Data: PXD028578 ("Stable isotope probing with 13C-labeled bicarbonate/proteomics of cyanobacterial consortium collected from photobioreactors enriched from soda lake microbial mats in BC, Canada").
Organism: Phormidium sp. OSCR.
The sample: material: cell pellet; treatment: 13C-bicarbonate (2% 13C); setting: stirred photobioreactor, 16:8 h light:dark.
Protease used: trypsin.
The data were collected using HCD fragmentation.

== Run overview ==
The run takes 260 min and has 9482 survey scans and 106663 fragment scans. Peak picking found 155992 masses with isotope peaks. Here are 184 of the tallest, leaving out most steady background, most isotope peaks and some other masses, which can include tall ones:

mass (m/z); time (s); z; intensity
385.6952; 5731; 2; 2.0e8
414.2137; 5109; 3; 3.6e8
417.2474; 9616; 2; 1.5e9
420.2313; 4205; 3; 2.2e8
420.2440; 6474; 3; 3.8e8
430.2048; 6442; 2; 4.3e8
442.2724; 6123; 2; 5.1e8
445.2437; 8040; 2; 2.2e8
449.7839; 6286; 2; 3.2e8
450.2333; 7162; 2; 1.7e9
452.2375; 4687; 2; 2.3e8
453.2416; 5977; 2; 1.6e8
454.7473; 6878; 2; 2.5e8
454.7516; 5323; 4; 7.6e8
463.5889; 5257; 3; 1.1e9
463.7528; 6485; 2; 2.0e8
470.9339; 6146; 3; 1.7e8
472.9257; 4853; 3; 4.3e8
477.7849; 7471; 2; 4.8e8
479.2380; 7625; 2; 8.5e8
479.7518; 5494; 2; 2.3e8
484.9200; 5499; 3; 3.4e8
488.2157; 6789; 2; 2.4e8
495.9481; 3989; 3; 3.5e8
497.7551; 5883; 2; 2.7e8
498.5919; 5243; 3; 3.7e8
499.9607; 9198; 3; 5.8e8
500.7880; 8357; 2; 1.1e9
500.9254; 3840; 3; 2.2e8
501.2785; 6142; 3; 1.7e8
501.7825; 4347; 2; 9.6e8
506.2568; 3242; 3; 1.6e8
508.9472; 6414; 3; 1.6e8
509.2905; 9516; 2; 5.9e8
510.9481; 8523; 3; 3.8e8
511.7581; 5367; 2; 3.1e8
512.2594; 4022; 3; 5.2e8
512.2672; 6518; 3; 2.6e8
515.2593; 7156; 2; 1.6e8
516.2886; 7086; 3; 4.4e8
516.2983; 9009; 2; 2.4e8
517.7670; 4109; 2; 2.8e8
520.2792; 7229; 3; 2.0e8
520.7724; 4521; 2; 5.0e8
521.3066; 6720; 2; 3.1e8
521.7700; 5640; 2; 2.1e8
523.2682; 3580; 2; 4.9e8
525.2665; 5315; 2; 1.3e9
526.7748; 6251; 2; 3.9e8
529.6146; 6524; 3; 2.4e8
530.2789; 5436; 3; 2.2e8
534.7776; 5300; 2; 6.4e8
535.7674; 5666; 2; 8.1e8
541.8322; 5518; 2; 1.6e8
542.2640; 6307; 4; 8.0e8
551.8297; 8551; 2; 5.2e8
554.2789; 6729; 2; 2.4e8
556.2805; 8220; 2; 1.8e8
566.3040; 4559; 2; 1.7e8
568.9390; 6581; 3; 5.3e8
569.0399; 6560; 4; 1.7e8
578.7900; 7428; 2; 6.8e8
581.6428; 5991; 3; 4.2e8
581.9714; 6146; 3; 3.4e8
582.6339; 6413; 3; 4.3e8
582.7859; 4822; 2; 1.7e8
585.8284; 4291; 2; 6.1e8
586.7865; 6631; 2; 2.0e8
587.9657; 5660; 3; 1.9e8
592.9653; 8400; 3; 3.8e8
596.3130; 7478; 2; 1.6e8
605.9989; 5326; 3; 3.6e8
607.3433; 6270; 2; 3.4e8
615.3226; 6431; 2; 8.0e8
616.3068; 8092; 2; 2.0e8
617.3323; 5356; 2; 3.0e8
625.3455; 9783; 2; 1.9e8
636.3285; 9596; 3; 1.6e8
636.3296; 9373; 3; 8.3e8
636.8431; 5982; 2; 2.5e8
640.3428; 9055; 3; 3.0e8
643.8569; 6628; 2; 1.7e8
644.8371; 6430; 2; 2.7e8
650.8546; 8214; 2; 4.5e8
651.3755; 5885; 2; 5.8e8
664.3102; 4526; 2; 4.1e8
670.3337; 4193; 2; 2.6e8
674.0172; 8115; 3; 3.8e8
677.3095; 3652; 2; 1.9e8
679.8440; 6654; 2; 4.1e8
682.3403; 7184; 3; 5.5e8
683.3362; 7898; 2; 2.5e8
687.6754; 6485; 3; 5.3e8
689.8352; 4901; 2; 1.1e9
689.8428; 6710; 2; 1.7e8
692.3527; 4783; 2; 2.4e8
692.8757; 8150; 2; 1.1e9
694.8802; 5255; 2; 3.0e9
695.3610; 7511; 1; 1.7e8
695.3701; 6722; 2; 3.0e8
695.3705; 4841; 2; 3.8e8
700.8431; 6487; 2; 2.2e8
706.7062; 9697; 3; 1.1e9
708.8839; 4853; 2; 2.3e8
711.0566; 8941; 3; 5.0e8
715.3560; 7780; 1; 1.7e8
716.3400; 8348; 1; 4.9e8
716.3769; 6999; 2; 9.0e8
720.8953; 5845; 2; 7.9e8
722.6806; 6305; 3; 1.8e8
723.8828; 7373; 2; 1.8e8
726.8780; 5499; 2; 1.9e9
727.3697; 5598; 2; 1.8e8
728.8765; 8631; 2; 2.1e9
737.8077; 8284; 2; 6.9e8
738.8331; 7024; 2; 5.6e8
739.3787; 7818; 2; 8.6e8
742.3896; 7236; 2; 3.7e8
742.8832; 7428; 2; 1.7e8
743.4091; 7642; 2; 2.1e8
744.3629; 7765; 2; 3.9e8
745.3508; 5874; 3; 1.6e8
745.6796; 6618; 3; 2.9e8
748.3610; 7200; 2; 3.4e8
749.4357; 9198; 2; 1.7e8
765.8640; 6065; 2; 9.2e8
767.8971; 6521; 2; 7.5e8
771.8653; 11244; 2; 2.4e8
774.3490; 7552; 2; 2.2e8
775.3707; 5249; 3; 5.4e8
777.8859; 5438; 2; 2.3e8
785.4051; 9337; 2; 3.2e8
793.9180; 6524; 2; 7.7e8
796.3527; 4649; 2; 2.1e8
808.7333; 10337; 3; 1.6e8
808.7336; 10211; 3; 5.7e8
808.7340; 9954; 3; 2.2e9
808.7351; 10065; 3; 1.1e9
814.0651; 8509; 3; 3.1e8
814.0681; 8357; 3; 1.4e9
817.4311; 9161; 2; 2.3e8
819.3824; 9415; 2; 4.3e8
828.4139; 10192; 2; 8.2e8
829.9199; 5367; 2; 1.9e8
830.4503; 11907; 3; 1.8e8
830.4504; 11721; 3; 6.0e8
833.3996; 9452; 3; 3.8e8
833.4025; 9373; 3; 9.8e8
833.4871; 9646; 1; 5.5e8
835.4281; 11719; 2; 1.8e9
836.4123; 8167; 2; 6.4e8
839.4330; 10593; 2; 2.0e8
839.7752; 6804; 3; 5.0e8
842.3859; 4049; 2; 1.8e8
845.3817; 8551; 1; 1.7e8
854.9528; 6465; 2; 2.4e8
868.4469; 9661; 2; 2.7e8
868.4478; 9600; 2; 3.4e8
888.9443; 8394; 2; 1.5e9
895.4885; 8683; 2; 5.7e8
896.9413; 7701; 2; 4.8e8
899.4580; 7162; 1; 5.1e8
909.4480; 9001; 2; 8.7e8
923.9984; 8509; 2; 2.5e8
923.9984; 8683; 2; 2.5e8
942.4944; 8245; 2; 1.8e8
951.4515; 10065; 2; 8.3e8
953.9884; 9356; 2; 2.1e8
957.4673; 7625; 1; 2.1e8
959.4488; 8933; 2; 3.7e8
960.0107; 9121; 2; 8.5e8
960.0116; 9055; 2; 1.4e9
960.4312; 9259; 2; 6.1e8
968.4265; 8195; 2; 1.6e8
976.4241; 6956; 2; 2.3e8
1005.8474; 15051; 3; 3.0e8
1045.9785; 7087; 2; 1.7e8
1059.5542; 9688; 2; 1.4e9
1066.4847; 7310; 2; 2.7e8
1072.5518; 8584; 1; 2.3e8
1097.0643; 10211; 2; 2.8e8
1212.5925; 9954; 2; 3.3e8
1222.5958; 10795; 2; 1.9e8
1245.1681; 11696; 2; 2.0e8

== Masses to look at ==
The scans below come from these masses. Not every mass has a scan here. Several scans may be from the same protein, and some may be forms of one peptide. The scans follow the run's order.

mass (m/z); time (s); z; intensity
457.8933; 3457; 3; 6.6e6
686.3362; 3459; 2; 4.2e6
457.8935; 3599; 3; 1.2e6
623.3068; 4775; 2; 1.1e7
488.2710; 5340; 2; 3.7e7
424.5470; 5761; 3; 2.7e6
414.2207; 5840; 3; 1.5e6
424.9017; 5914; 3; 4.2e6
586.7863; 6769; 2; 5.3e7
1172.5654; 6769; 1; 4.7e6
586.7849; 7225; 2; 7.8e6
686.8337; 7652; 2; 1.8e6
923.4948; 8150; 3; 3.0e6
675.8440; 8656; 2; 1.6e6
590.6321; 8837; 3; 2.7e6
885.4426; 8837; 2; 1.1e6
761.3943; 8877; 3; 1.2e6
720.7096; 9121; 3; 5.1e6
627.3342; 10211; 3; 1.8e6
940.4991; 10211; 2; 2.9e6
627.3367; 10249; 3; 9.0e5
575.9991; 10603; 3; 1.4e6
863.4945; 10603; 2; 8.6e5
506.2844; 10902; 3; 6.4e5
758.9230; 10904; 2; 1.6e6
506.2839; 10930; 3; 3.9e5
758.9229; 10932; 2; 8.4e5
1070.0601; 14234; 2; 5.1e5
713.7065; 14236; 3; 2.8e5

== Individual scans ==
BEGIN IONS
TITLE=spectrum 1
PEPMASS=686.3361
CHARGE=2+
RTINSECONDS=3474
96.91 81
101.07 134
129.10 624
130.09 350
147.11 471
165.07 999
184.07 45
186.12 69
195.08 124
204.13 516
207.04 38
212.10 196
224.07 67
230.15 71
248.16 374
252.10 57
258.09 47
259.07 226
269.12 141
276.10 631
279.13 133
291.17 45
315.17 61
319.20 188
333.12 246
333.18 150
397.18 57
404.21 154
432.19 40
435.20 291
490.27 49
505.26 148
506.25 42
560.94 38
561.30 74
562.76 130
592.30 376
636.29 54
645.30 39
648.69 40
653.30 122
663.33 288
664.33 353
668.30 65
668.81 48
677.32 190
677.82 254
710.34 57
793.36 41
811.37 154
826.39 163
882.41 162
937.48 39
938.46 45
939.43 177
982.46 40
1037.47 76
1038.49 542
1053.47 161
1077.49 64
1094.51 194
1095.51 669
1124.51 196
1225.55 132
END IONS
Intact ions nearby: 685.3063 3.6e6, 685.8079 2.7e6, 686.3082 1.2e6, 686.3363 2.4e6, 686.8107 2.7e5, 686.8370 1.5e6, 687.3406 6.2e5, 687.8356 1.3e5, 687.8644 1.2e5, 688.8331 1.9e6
Suggested sequence: RYDAFGTAGNATK 99%
Peak assignments: 129.10 -> y1-H2O, 130.09 -> y1-NH3, 147.11 -> y1, 230.15 -> y2-H2O, 248.16 -> y2, 319.20 -> y3, 397.18 -> b7-H2O++, 435.20 -> b3, 490.27 -> y5, 561.30 -> y6, 562.76 -> b11++, 636.29 -> b5-NH3, 653.30 -> b5, 677.32 -> precursor-H2O++, 677.82 -> precursor-NH3++, 710.34 -> b6, 793.36 -> b7-H2O, 811.37 -> b7, 882.41 -> b8, 937.48 -> y10, 939.43 -> b9, 1053.47 -> b10, 1124.51 -> b11, 1225.55 -> b12

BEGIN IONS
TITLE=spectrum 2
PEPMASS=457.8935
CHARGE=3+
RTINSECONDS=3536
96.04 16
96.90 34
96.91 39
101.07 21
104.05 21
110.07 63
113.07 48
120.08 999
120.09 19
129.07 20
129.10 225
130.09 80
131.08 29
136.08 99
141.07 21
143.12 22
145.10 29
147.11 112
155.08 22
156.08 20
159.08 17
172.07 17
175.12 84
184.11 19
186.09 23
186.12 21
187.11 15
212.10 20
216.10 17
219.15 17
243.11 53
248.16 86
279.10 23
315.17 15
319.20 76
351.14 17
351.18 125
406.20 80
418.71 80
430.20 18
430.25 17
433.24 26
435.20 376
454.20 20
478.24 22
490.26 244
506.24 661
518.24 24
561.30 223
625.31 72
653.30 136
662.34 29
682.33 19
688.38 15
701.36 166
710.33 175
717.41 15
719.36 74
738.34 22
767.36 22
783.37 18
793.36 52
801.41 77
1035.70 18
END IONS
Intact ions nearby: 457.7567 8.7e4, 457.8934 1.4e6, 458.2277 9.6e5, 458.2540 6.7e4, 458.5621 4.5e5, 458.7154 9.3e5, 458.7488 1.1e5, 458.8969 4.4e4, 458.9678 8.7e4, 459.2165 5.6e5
The same neutral mass as scan 1, in a different charge state. Recurring here: that scan's b3, b5, b6, y1, y2, y3, y5 and y6.
Suggested sequence: RYDAFGTAGNATK 99%
Peak assignments: 101.07 -> int. AG-CO, 120.08 -> immonium F, 129.07 -> int. AG, 129.10 -> y1-H2O, 130.09 -> y1-NH3, 131.08 -> int. GT-CO, 136.08 -> immonium Y, 141.07 -> int. GT-H2O, 147.11 -> y1, 159.08 -> int. GT, 172.07 -> int. GN, 186.09 -> int. NA, 243.11 -> int. AGN, 248.16 -> y2, 279.10 -> int. YD, 319.20 -> y3, 351.18 -> y8-H2O++, 433.24 -> y4, 435.20 -> b3, 490.26 -> y5, 506.24 -> b4, 518.24 -> b10-H2O++, 561.30 -> y6, 625.31 -> a5, 653.30 -> b5, 662.34 -> y7, 682.33 -> a6, 701.36 -> y8-H2O, 710.33 -> b6, 719.36 -> y8, 793.36 -> b7-H2O

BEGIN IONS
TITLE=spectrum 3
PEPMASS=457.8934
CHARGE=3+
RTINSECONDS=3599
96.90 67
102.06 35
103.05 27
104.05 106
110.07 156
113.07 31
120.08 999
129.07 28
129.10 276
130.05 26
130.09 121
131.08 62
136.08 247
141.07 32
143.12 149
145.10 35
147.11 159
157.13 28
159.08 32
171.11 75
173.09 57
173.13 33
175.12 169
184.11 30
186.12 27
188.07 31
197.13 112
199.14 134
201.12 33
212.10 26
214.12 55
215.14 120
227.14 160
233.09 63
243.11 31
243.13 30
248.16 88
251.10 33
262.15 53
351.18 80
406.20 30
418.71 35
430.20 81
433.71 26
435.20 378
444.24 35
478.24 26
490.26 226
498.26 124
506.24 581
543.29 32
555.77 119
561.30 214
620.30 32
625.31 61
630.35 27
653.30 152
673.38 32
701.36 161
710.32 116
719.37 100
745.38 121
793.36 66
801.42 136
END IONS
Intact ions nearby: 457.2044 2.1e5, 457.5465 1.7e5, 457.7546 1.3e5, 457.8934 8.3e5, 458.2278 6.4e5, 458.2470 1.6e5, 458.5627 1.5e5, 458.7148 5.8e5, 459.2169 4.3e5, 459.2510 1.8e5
The same precursor as scan 2. Recurring here: that scan's b4, b5, b6, y1, y2, y5, y6 and y8.
Suggested sequence: RYDAFGTAGNATK 99%
Peak assignments: 120.08 -> immonium F, 129.07 -> int. AG, 129.10 -> y1-H2O, 130.09 -> y1-NH3, 131.08 -> int. GT-CO, 136.08 -> immonium Y, 141.07 -> int. GT-H2O, 145.10 -> int. TA-CO, 147.11 -> y1, 159.08 -> int. GT, 173.09 -> int. TA, 243.11 -> int. AGN, 248.16 -> y2, 351.18 -> y8-H2O++, 433.71 -> y9++, 435.20 -> b3, 478.24 -> a4, 490.26 -> y5, 506.24 -> b4, 543.29 -> y6-H2O, 561.30 -> y6, 625.31 -> a5, 653.30 -> b5, 701.36 -> y8-H2O, 710.32 -> b6, 719.37 -> y8, 793.36 -> b7-H2O

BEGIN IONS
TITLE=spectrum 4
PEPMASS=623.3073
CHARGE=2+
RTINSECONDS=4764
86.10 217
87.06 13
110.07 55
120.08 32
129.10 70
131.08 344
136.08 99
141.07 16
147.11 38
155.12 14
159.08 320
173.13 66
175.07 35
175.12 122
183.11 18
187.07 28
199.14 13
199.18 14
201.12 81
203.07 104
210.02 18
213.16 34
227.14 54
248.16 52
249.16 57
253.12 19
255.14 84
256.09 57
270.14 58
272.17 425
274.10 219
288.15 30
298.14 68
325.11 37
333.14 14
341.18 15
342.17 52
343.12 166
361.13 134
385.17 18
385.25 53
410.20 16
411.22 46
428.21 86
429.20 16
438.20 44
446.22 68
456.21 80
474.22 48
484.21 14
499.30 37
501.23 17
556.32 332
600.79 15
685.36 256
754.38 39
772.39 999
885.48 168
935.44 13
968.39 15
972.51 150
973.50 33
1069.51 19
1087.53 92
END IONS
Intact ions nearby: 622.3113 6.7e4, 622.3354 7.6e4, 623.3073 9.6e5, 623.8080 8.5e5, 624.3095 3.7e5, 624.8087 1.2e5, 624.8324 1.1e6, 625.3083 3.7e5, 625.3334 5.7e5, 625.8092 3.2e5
Suggested sequence: SADSLSEGNIPR 99%
Peak assignments: 86.10 -> immonium L/I, 87.06 -> immonium N, 131.08 -> a2, 141.07 -> b2-H2O, 159.08 -> b2, 173.13 -> int. SL-CO, 175.07 -> int. DS-CO, 175.12 -> y1, 183.11 -> int. SL-H2O, 187.07 -> int. AD, 201.12 -> int. SL, 203.07 -> int. DS, 255.14 -> y2-NH3, 256.09 -> b3-H2O, 270.14 -> int. SLS-H2O, 272.17 -> y2, 274.10 -> b3, 288.15 -> int. SLS, 333.14 -> a4, 343.12 -> b4-H2O, 361.13 -> b4, 385.25 -> y3, 446.22 -> a5, 456.21 -> b5-H2O, 474.22 -> b5, 499.30 -> y4, 556.32 -> y5, 685.36 -> y6, 754.38 -> y7-H2O, 772.39 -> y7, 885.48 -> y8, 972.51 -> y9, 1069.51 -> y10-H2O, 1087.53 -> y10

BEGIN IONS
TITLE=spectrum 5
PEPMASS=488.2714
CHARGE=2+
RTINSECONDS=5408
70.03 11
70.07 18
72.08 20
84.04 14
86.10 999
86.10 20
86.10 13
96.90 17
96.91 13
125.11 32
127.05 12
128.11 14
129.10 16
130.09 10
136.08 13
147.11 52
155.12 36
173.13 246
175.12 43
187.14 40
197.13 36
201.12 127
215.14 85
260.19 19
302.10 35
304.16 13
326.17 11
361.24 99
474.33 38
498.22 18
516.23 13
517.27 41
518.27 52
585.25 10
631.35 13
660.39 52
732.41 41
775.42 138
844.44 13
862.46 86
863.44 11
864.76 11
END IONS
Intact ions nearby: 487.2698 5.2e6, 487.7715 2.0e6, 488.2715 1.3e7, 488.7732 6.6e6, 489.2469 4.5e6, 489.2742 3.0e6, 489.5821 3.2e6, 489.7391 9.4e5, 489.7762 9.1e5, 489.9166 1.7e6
Suggested sequence: none found

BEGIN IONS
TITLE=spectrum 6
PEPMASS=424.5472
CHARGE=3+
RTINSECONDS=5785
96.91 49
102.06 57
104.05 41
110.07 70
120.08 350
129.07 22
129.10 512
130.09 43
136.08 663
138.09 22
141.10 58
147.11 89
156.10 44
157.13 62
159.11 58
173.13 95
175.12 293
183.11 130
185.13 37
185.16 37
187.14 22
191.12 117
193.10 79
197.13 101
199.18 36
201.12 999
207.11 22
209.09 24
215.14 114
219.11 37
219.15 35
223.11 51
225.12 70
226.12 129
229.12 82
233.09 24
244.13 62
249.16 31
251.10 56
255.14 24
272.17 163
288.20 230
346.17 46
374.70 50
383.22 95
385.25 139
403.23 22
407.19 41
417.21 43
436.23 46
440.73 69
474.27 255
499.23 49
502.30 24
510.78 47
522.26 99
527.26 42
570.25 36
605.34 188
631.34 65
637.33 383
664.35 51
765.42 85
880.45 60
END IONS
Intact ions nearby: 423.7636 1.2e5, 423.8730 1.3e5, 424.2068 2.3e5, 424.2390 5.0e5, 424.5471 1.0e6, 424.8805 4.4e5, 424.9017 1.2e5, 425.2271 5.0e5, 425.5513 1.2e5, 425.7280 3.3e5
Suggested sequence: DLYDKYGELR 99%
Peak assignments: 102.06 -> immonium E, 136.08 -> immonium Y, 175.12 -> y1, 201.12 -> a2, 229.12 -> b2, 244.13 -> int. DK, 288.20 -> y2, 374.70 -> y6-NH3++, 383.22 -> y6++, 407.19 -> int. YDK, 440.73 -> y7++, 474.27 -> y4, 522.26 -> y8++, 570.25 -> int. YDKY, 637.33 -> y5, 765.42 -> y6, 880.45 -> y7

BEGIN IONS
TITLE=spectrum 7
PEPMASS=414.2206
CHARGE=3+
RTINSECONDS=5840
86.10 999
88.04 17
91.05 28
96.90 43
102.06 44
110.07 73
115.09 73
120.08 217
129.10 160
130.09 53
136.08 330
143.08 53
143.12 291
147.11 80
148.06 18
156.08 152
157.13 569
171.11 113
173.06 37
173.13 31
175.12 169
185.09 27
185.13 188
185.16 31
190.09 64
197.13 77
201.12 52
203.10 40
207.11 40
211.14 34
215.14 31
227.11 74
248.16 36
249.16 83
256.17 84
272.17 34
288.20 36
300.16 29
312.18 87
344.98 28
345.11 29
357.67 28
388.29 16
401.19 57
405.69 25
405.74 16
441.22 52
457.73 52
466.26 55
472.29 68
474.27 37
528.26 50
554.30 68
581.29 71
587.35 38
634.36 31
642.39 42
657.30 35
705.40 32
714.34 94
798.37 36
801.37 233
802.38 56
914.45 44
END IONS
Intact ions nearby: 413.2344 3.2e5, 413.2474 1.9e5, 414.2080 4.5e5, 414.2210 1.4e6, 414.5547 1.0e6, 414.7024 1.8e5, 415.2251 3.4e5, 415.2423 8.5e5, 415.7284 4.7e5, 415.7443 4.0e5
Suggested sequence: ALAALSC(cam)LEHR 99%
Peak assignments: 86.10 -> immonium L/I, 102.06 -> immonium E, 110.07 -> immonium H, 115.09 -> int. AA-CO, 143.08 -> int. AA, 157.13 -> a2, 173.13 -> int. LS-CO, 175.12 -> y1, 185.13 -> b2, 201.12 -> int. LS, 256.17 -> b3, 312.18 -> y2, 357.67 -> y5++, 401.19 -> y6++, 441.22 -> y3, 457.73 -> y7++, 554.30 -> y4, 714.34 -> y5, 801.37 -> y6, 914.45 -> y7

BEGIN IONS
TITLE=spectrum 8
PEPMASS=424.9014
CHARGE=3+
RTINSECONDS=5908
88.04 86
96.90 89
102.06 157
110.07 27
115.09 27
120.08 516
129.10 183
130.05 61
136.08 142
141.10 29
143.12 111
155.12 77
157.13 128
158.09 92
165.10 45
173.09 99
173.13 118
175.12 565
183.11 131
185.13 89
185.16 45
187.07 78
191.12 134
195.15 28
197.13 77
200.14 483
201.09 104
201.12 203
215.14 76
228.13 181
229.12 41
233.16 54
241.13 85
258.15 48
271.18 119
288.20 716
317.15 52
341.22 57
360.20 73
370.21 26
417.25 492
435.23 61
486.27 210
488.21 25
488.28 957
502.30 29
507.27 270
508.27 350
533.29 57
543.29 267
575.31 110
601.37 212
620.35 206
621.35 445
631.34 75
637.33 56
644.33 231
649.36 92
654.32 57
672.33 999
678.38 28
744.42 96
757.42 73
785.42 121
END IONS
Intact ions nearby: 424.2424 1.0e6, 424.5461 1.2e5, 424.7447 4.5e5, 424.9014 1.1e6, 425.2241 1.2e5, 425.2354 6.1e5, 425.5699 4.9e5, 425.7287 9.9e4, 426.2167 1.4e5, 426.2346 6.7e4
Suggested sequence: TRLDGELAQ(deam)LR 99%
Peak assignments: 88.04 -> immonium D, 102.06 -> immonium E, 157.13 -> int. LA-CO, 158.09 -> y1-NH3, 173.09 -> int. AQ(deam)-CO, 175.12 -> y1, 185.13 -> int. LA, 187.07 -> int. GE, 201.09 -> int. AQ(deam), 201.12 -> int. LD-CO, 229.12 -> int. LD, 241.13 -> b2-NH3, 258.15 -> b2, 271.18 -> y2-NH3, 288.20 -> y2, 417.25 -> y3, 486.27 -> b4, 488.28 -> y4, 508.27 -> y9++, 543.29 -> b5, 601.37 -> y5, 644.33 -> a6, 654.32 -> b6-H2O, 672.33 -> b6, 757.42 -> a7, 785.42 -> b7

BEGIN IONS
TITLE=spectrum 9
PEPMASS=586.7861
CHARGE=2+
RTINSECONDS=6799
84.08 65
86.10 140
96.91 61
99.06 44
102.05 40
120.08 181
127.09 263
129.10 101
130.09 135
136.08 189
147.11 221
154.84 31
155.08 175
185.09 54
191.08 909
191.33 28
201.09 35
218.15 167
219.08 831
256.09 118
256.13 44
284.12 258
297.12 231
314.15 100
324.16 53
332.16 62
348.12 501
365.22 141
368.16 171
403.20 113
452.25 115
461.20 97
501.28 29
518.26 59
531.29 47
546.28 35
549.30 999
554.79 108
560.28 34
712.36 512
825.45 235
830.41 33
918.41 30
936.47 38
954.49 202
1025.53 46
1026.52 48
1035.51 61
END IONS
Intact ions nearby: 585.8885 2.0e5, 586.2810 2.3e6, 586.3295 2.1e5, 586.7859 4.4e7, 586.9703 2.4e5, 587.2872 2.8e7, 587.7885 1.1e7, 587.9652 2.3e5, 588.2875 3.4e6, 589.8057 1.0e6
Suggested sequence: M(ox)AELYPSFAK 99%
Peak assignments: 84.08 -> immonium K-NH3, 86.10 -> immonium L/I, 102.05 -> immonium E, 120.08 -> immonium F, 129.10 -> y1-H2O, 130.09 -> y1-NH3, 136.08 -> immonium Y, 147.11 -> y1, 155.08 -> b2-CH4SO, 185.09 -> int. PS, 191.08 -> a2, 201.09 -> int. AE, 218.15 -> y2, 219.08 -> b2, 284.12 -> b3-CH4SO, 314.15 -> int. PSF-H2O, 332.16 -> int. PSF, 348.12 -> b3, 365.22 -> y3, 403.20 -> int. PSFA, 452.25 -> y4, 461.20 -> b4, 531.29 -> y5-H2O, 549.30 -> y5, 554.79 -> precursor-CH4SO++, 712.36 -> y6, 825.45 -> y7, 954.49 -> y8, 1025.53 -> y9, 1026.52 -> y9 M+1

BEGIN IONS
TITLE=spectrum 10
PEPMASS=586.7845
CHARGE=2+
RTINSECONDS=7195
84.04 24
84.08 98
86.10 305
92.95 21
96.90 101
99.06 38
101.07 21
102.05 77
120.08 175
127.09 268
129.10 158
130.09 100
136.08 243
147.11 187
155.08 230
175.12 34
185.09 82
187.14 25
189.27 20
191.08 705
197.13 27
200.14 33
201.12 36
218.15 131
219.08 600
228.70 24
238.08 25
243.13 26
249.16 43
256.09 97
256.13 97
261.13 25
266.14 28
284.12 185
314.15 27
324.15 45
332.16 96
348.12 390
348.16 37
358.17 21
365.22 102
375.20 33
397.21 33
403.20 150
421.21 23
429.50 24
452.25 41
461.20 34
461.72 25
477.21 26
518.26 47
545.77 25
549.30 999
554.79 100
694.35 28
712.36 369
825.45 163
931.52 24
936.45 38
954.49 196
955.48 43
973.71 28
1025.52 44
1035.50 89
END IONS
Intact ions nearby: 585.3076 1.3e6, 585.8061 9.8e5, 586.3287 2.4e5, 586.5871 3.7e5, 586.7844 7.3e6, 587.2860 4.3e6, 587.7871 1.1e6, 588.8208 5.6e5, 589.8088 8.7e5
The same precursor as scan 9, but 7 min later. Shared peaks include scan 9's y2, y3, y4, y5, y6, y7, y8 and y9.
Suggested sequence: M(ox)AELYPSFAK 99%
Peak assignments: 84.04 -> immonium E-H2O, 84.08 -> immonium K-NH3, 86.10 -> immonium L/I, 102.05 -> immonium E, 120.08 -> immonium F, 129.10 -> y1-H2O, 130.09 -> y1-NH3, 136.08 -> immonium Y, 147.11 -> y1, 155.08 -> b2-CH4SO, 185.09 -> int. PS, 191.08 -> a2, 200.14 -> y2-H2O, 201.12 -> y2-NH3, 218.15 -> y2, 219.08 -> b2, 243.13 -> int. EL, 284.12 -> b3-CH4SO, 332.16 -> int. PSF, 348.12 -> b3, 348.16 -> int. YPS, 365.22 -> y3, 397.21 -> b4-CH4SO, 403.20 -> int. PSFA, 452.25 -> y4, 461.20 -> b4, 549.30 -> y5, 554.79 -> precursor-CH4SO++, 694.35 -> y6-H2O, 712.36 -> y6, 825.45 -> y7, 954.49 -> y8, 1025.52 -> y9

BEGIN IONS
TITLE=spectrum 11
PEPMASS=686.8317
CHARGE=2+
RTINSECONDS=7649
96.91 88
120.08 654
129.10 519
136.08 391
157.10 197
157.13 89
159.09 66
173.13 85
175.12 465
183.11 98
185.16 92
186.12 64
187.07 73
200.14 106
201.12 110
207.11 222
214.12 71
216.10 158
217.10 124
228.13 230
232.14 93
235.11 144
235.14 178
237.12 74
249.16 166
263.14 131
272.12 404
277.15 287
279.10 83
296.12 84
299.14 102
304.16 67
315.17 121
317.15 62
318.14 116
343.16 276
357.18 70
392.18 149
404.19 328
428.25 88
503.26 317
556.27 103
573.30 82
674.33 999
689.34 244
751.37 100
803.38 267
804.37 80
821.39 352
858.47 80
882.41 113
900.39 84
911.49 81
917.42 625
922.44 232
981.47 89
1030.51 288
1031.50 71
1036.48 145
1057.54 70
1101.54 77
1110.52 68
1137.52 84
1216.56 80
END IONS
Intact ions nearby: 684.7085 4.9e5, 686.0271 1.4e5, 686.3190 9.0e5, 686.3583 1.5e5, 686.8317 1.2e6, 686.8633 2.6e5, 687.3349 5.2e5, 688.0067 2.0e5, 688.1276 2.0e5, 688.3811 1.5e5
Suggested sequence: VYEVMYQLDGR 99%
Peak assignments: 136.08 -> immonium Y, 175.12 -> y1, 232.14 -> y2, 235.14 -> a2, 263.14 -> b2, 392.18 -> b3, 751.37 -> y6, 882.41 -> y7, 981.47 -> y8, 1110.52 -> y9

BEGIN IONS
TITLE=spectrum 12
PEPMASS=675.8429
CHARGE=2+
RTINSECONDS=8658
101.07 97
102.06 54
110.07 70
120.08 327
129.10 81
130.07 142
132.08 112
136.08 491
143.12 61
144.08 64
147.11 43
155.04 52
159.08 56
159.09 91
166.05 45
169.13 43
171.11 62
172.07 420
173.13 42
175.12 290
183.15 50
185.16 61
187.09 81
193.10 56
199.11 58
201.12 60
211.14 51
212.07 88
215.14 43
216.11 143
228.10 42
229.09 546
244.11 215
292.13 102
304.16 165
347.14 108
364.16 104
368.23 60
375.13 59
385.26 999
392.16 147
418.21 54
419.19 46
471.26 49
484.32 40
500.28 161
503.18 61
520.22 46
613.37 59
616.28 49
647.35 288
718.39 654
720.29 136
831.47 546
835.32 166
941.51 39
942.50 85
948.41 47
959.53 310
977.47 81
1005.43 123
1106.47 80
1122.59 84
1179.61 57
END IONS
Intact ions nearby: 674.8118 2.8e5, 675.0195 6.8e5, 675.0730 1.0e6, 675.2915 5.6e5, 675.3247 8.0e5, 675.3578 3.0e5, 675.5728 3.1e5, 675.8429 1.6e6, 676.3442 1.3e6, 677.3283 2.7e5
Suggested sequence: NGGYQLAFDPIR 99%
Peak assignments: 101.07 -> immonium Q, 120.08 -> immonium F, 136.08 -> immonium Y, 144.08 -> a2, 155.04 -> b2-NH3, 172.07 -> b2, 175.12 -> y1, 183.15 -> int. PI-CO, 211.14 -> int. PI, 212.07 -> b3-NH3, 229.09 -> b3, 292.13 -> int. YQ, 364.16 -> a4, 368.23 -> y3-NH3, 375.13 -> b4-NH3, 385.26 -> y3, 392.16 -> b4, 471.26 -> y8-H2O++, 500.28 -> y4, 520.22 -> b5, 616.28 -> b6-NH3, 647.35 -> y5, 718.39 -> y6, 831.47 -> y7, 941.51 -> y8-H2O, 942.50 -> y8-NH3, 959.53 -> y8, 1122.59 -> y9, 1179.61 -> y10

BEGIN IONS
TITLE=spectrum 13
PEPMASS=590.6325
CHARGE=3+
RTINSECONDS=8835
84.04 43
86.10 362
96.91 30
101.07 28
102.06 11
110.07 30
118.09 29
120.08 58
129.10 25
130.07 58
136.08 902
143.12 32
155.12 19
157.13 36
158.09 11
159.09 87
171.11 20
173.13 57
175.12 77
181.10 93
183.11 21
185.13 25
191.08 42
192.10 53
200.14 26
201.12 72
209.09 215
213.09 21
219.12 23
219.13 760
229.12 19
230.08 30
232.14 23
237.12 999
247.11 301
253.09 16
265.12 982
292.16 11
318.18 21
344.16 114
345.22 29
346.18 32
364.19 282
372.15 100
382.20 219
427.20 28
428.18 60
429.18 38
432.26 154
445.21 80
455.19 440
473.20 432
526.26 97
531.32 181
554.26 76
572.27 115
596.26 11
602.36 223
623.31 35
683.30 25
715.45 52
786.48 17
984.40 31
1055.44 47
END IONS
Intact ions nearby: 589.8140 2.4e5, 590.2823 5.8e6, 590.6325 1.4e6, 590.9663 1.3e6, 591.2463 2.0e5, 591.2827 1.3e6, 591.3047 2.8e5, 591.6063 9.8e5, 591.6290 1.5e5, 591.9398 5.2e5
Suggested sequence: LTHDESWDALAVSLGR 99%
Peak assignments: 84.04 -> immonium E-H2O, 86.10 -> immonium L/I, 102.06 -> immonium E, 110.07 -> immonium H, 158.09 -> y1-NH3, 159.09 -> immonium W, 175.12 -> y1, 232.14 -> y2, 345.22 -> y3, 432.26 -> y4, 531.32 -> y5, 596.26 -> b5, 602.36 -> y6, 683.30 -> b6, 715.45 -> y7, 786.48 -> y8, 984.40 -> b8, 1055.44 -> b9

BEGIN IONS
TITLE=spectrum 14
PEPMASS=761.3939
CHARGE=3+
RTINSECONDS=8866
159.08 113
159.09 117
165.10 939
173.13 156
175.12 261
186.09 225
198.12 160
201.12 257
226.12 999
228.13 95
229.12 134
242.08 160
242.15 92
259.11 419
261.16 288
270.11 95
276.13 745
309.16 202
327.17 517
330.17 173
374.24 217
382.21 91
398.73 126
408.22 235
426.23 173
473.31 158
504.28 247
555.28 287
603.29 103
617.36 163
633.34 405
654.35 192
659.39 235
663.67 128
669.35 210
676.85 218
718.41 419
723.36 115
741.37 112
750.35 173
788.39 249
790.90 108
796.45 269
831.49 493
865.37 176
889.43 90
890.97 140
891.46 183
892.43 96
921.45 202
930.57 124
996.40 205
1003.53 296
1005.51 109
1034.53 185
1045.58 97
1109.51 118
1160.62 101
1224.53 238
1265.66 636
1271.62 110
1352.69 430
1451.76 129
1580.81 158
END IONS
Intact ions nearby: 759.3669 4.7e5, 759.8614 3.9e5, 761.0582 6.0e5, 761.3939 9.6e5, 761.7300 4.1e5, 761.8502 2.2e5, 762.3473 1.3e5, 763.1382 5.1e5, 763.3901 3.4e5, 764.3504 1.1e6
Suggested sequence: no reliable match

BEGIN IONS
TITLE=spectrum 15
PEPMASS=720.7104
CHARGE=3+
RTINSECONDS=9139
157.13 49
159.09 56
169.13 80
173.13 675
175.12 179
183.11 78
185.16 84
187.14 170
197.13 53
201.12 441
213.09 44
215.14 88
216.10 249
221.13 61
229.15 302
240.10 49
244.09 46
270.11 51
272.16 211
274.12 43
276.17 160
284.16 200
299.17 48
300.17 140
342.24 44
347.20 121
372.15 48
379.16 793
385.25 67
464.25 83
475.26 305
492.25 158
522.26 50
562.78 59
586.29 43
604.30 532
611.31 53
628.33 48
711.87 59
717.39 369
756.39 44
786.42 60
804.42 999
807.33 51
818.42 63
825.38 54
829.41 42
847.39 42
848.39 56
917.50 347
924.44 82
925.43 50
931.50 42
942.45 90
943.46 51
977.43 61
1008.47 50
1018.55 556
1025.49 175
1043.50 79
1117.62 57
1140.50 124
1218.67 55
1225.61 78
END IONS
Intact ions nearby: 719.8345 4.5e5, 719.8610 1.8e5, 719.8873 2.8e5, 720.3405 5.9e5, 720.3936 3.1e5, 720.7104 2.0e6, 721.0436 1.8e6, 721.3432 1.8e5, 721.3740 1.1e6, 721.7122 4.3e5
Suggested sequence: none found

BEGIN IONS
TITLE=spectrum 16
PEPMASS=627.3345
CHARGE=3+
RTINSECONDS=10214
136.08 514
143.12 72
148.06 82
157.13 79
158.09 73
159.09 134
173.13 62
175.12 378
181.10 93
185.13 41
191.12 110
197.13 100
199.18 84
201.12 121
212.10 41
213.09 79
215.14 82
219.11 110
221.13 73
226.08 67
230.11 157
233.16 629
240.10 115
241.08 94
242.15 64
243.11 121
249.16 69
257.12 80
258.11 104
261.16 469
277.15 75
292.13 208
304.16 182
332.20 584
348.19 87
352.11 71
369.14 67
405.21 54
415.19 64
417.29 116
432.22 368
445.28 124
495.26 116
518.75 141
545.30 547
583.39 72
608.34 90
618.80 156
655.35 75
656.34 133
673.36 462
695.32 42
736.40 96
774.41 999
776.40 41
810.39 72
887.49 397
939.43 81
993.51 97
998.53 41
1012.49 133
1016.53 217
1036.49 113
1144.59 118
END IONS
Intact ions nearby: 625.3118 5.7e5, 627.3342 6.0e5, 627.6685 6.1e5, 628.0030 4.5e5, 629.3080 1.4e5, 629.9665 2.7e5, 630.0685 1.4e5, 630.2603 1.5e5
Suggested sequence: IFALYQQELTQLQER 99%
Peak assignments: 136.08 -> immonium Y, 157.13 -> int. AL-CO, 158.09 -> y1-NH3, 175.12 -> y1, 185.13 -> int. AL, 191.12 -> int. FA-CO, 197.13 -> int. LT-H2O, 212.10 -> int. TQ-H2O, 215.14 -> int. LT, 219.11 -> int. FA, 230.11 -> int. TQ, 233.16 -> a2, 240.10 -> int. QE-H2O, 242.15 -> int. QL, 249.16 -> int. LY-CO, 257.12 -> int. QQ, 258.11 -> int. QE, 261.16 -> b2, 277.15 -> int. LY, 292.13 -> int. YQ, 304.16 -> y2, 332.20 -> b3, 348.19 -> int. ALY, 405.21 -> int. LYQ, 415.19 -> y3-NH3, 432.22 -> y3, 445.28 -> b4, 495.26 -> int. FALY, 545.30 -> y4, 608.34 -> b5, 655.35 -> y5-H2O, 656.34 -> y5-NH3, 673.36 -> y5, 736.40 -> b6, 774.41 -> y6, 887.49 -> y7, 993.51 -> b8, 998.53 -> y8-H2O, 1016.53 -> y8, 1144.59 -> y9

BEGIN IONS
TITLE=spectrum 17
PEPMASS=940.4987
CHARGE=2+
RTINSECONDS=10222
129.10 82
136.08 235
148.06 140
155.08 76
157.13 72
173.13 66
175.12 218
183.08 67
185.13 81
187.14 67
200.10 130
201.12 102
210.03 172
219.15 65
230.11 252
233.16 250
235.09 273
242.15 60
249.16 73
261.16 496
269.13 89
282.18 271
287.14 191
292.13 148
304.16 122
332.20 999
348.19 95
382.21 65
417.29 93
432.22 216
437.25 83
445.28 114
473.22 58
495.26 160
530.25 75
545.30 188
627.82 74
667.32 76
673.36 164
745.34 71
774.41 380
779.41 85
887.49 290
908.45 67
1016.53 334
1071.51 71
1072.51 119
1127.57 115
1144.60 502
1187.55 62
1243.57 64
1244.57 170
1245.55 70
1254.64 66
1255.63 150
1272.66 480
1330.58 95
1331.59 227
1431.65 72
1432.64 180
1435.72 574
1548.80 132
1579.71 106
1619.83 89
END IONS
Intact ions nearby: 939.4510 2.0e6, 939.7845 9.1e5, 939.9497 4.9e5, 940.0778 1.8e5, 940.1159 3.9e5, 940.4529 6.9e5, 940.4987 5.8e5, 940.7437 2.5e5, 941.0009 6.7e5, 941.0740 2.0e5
The same neutral mass as scan 16, in a different charge state and at about the same time. Shared peaks include that scan's y2, y3, y4, y5, y6, y7, y8 and y9.
Suggested sequence: IFALYQQELTQLQER 99%
Peak assignments: 136.08 -> immonium Y, 157.13 -> int. AL-CO, 175.12 -> y1, 185.13 -> int. AL, 230.11 -> int. TQ, 233.16 -> a2, 242.15 -> int. QL, 261.16 -> b2, 287.14 -> y2-NH3, 292.13 -> int. YQ, 304.16 -> y2, 332.20 -> b3, 348.19 -> int. ALY, 417.29 -> a4, 432.22 -> y3, 445.28 -> b4, 495.26 -> int. FALY, 545.30 -> y4, 627.82 -> y10-H2O++, 673.36 -> y5, 774.41 -> y6, 887.49 -> y7, 1016.53 -> y8, 1127.57 -> y9-NH3, 1144.60 -> y9, 1254.64 -> y10-H2O, 1255.63 -> y10-NH3, 1272.66 -> y10, 1435.72 -> y11, 1548.80 -> y12, 1619.83 -> y13

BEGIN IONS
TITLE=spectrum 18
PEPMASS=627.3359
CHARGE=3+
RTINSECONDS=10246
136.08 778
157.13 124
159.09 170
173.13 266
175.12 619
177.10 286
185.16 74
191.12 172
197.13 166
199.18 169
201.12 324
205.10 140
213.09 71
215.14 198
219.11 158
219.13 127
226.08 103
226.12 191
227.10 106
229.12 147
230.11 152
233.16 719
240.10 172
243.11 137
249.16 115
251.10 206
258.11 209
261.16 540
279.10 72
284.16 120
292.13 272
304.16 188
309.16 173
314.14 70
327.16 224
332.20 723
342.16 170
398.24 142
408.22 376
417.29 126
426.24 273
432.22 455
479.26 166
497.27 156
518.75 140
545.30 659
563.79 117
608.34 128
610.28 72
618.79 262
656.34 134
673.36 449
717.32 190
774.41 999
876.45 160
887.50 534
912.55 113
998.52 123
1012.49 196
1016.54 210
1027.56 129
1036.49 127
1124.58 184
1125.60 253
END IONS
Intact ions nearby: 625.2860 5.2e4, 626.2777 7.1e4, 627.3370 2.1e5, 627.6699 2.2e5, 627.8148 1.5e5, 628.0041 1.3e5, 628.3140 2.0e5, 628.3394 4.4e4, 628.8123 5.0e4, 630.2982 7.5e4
Same neutral mass as scan 17, in a different charge state and at about the same time. Recurring here: that scan's y1, y2, y3, y4, y5, y6, y7 and y8.
Suggested sequence: IFALYQQELTQLQER 99%
Peak assignments: 136.08 -> immonium Y, 175.12 -> y1, 191.12 -> int. FA-CO, 197.13 -> int. LT-H2O, 215.14 -> int. LT, 219.11 -> int. FA, 230.11 -> int. TQ, 233.16 -> a2, 240.10 -> int. QE-H2O, 258.11 -> int. QE, 261.16 -> b2, 292.13 -> int. YQ, 304.16 -> y2, 332.20 -> b3, 432.22 -> y3, 545.30 -> y4, 563.79 -> y9-H2O++, 608.34 -> b5, 656.34 -> y5-NH3, 673.36 -> y5, 774.41 -> y6, 887.50 -> y7, 998.52 -> y8-H2O, 1016.54 -> y8

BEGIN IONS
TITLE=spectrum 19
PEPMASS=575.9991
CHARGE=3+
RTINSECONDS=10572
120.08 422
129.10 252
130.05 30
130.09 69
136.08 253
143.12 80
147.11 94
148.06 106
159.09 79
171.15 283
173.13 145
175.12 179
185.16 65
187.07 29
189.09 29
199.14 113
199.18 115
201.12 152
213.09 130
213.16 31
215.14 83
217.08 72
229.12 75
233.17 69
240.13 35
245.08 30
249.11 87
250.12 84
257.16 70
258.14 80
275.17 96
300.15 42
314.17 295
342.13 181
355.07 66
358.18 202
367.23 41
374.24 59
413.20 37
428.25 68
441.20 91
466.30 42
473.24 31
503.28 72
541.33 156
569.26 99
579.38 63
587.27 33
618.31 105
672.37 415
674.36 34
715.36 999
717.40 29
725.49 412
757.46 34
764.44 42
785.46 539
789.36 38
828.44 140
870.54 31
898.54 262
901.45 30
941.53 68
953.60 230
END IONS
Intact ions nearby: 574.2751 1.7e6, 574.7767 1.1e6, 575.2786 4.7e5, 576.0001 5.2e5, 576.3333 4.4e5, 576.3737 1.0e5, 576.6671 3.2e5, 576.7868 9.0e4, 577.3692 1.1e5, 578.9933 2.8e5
Suggested sequence: KADLIMILLPDEVQK 99%
Peak assignments: 129.10 -> y1-H2O, 130.09 -> y1-NH3, 147.11 -> y1, 187.07 -> int. AD, 201.12 -> int. DL-CO, 213.09 -> int. PD, 217.08 -> int. DE-CO, 229.12 -> int. DL, 245.08 -> int. DE, 257.16 -> y2-H2O, 258.14 -> y2-NH3, 275.17 -> y2, 300.15 -> int. ADL, 342.13 -> int. PDE, 358.18 -> y6++, 374.24 -> y3, 428.25 -> b4, 441.20 -> int. PDEV, 473.24 -> int. DLIM, 503.28 -> y4, 541.33 -> b5, 569.26 -> int. PDEVQ, 618.31 -> y5, 672.37 -> b6, 715.36 -> y6, 717.40 -> b13-H2O++, 785.46 -> b7, 828.44 -> y7, 898.54 -> b8, 941.53 -> y8

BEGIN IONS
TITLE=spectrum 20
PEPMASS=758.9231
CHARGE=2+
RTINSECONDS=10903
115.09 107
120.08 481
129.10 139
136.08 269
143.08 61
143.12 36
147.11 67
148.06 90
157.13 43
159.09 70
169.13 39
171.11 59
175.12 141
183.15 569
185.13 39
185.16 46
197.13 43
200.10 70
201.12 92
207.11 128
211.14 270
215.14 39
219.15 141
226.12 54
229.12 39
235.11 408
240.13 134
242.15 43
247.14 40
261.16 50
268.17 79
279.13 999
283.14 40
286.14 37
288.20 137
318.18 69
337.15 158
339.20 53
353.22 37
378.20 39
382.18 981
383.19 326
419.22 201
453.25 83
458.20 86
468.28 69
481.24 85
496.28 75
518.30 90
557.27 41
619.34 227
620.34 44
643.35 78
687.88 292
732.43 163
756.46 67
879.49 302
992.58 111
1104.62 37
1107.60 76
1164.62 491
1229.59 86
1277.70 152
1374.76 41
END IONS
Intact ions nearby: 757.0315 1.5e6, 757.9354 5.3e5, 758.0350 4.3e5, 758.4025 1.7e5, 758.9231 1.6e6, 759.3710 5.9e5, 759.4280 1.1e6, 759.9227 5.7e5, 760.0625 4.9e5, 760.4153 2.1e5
Suggested sequence: AAPLGDLFITVTGNK 98%
Peak assignments: 115.09 -> a2, 120.08 -> immonium F, 129.10 -> y1-H2O, 143.08 -> b2, 147.11 -> y1, 240.13 -> b3, 261.16 -> y2, 268.17 -> int. PLG, 286.14 -> int. LGD, 318.18 -> y3, 339.20 -> int. APLG, 353.22 -> b4, 383.19 -> int. PLGD, 419.22 -> y4, 496.28 -> int. PLGDL, 518.30 -> y5, 619.34 -> y6, 620.34 -> b7-H2O, 643.35 -> int. PLGDLF, 687.88 -> y13++, 732.43 -> y7, 879.49 -> y8, 992.58 -> y9, 1107.60 -> y10, 1164.62 -> y11, 1277.70 -> y12, 1374.76 -> y13

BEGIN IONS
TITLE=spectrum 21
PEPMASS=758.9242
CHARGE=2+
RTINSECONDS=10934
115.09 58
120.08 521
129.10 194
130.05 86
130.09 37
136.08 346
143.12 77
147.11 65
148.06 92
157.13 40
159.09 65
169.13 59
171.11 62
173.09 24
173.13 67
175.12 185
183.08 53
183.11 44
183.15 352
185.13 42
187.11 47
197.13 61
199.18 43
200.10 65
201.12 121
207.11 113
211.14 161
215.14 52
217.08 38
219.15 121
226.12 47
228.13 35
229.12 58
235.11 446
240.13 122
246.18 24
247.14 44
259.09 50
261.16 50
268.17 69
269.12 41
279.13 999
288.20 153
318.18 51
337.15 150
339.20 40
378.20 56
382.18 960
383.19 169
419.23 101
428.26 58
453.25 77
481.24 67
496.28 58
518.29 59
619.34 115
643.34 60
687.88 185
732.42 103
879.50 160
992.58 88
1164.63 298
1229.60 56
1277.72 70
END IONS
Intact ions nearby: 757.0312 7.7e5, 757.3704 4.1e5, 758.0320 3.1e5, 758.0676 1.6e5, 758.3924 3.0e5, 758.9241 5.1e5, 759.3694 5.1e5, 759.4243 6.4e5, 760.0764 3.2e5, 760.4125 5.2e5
Same precursor as scan 20. The peaks in common include that scan's y5, y6, y7, y8, y9, y11, y12 and y13++.
Suggested sequence: AAPLGDLFITVTGNK 98%
Peak assignments: 115.09 -> a2, 120.08 -> immonium F, 129.10 -> y1-H2O, 130.09 -> y1-NH3, 147.11 -> y1, 240.13 -> b3, 261.16 -> y2, 268.17 -> int. PLG, 318.18 -> y3, 339.20 -> int. APLG, 383.19 -> int. PLGD, 419.23 -> y4, 496.28 -> int. PLGDL, 518.29 -> y5, 619.34 -> y6, 643.34 -> int. PLGDLF, 687.88 -> y13++, 732.42 -> y7, 879.50 -> y8, 992.58 -> y9, 1164.63 -> y11, 1277.72 -> y12

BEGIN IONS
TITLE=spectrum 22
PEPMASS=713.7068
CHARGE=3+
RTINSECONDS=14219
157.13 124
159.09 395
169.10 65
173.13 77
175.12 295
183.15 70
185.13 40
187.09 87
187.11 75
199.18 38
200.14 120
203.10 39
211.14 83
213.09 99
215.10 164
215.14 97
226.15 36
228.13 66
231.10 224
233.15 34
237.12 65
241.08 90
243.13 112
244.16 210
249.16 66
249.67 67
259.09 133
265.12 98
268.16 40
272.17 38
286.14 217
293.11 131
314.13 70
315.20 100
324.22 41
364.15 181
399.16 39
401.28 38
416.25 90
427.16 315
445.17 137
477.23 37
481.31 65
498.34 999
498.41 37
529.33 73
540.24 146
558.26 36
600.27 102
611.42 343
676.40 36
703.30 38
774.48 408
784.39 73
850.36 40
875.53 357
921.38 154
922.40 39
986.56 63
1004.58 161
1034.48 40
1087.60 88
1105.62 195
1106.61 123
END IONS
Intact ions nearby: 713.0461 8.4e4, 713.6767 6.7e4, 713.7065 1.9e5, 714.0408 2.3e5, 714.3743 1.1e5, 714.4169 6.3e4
Suggested sequence: EEWLYEAITETYIPLLR 99%
Peak assignments: 157.13 -> int. AI-CO, 159.09 -> immonium W, 175.12 -> y1, 183.15 -> int. IP-CO, 185.13 -> int. AI, 211.14 -> int. IP, 215.14 -> int. IT, 231.10 -> a2, 237.12 -> int. TY-CO, 241.08 -> b2-H2O, 249.67 -> y4++, 259.09 -> b2, 265.12 -> int. TY, 293.11 -> int. YE, 324.22 -> int. IPL, 364.15 -> int. YEA, 401.28 -> y3, 427.16 -> b3-H2O, 445.17 -> b3, 477.23 -> int. LYEA, 481.31 -> y4-NH3, 498.34 -> y4, 540.24 -> b4-H2O, 558.26 -> b4, 611.42 -> y5, 703.30 -> b5-H2O, 774.48 -> y6, 850.36 -> b6, 875.53 -> y7, 921.38 -> b7, 986.56 -> y8-H2O, 1004.58 -> y8, 1034.48 -> b8, 1087.60 -> y9-H2O, 1105.62 -> y9

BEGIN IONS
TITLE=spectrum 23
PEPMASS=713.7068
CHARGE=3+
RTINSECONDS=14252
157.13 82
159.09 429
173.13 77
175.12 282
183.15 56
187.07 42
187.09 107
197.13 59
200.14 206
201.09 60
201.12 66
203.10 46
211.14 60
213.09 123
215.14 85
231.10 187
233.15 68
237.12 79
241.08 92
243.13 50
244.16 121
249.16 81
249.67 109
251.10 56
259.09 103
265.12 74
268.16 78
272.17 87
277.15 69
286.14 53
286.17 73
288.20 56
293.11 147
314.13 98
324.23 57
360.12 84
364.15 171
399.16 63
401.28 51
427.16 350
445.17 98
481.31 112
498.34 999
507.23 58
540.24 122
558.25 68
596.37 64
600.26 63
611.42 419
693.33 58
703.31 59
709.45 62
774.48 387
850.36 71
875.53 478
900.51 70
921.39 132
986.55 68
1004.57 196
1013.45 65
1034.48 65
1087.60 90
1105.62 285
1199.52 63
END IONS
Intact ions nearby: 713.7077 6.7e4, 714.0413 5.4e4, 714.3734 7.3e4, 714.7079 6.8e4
The same precursor as scan 22. Shared peaks include that scan's y3, y4, y4++, y5, y6, y7, y8 and y9.
Suggested sequence: EEWLYEAITETYIPLLR 99%
Peak assignments: 159.09 -> immonium W, 175.12 -> y1, 183.15 -> int. IP-CO, 197.13 -> int. IT-H2O, 201.09 -> int. EA, 211.14 -> int. IP, 215.14 -> int. IT, 231.10 -> a2, 237.12 -> int. TY-CO, 241.08 -> b2-H2O, 249.16 -> int. LY-CO, 249.67 -> y4++, 259.09 -> b2, 265.12 -> int. TY, 268.16 -> int. AIT-H2O, 277.15 -> int. LY, 286.17 -> int. AIT, 288.20 -> y2, 293.11 -> int. YE, 324.23 -> int. IPL, 364.15 -> int. YEA, 401.28 -> y3, 427.16 -> b3-H2O, 445.17 -> b3, 481.31 -> y4-NH3, 498.34 -> y4, 540.24 -> b4-H2O, 558.25 -> b4, 611.42 -> y5, 703.31 -> b5-H2O, 774.48 -> y6, 850.36 -> b6, 875.53 -> y7, 921.39 -> b7, 986.55 -> y8-H2O, 1004.57 -> y8, 1034.48 -> b8, 1087.60 -> y9-H2O, 1105.62 -> y9

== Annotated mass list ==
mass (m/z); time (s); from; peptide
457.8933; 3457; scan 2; RYDAFGTAGNATK
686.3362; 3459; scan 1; RYDAFGTAGNATK
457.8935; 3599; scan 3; RYDAFGTAGNATK
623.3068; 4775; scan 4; SADSLSEGNIPR
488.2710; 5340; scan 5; unknown
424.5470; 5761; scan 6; DLYDKYGELR
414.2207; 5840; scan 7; ALAALSC(cam)LEHR
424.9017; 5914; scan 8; TRLDGELAQ(deam)LR
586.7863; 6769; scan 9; M(ox)AELYPSFAK
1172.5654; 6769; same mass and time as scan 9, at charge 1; M(ox)AELYPSFAK
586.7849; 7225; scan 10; M(ox)AELYPSFAK
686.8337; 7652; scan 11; VYEVMYQLDGR
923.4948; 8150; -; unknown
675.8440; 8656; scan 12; NGGYQLAFDPIR
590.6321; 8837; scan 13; LTHDESWDALAVSLGR
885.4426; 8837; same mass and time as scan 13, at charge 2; LTHDESWDALAVSLGR
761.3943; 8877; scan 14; unknown
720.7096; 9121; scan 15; unknown
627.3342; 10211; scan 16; IFALYQQELTQLQER
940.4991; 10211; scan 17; IFALYQQELTQLQER
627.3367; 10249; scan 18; IFALYQQELTQLQER
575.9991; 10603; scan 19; KADLIMILLPDEVQK
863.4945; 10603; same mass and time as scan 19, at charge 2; KADLIMILLPDEVQK
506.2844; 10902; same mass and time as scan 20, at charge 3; AAPLGDLFITVTGNK
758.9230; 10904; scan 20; AAPLGDLFITVTGNK
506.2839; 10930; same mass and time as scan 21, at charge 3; AAPLGDLFITVTGNK
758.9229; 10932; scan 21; AAPLGDLFITVTGNK
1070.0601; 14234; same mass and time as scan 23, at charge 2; EEWLYEAITETYIPLLR
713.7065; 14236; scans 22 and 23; EEWLYEAITETYIPLLR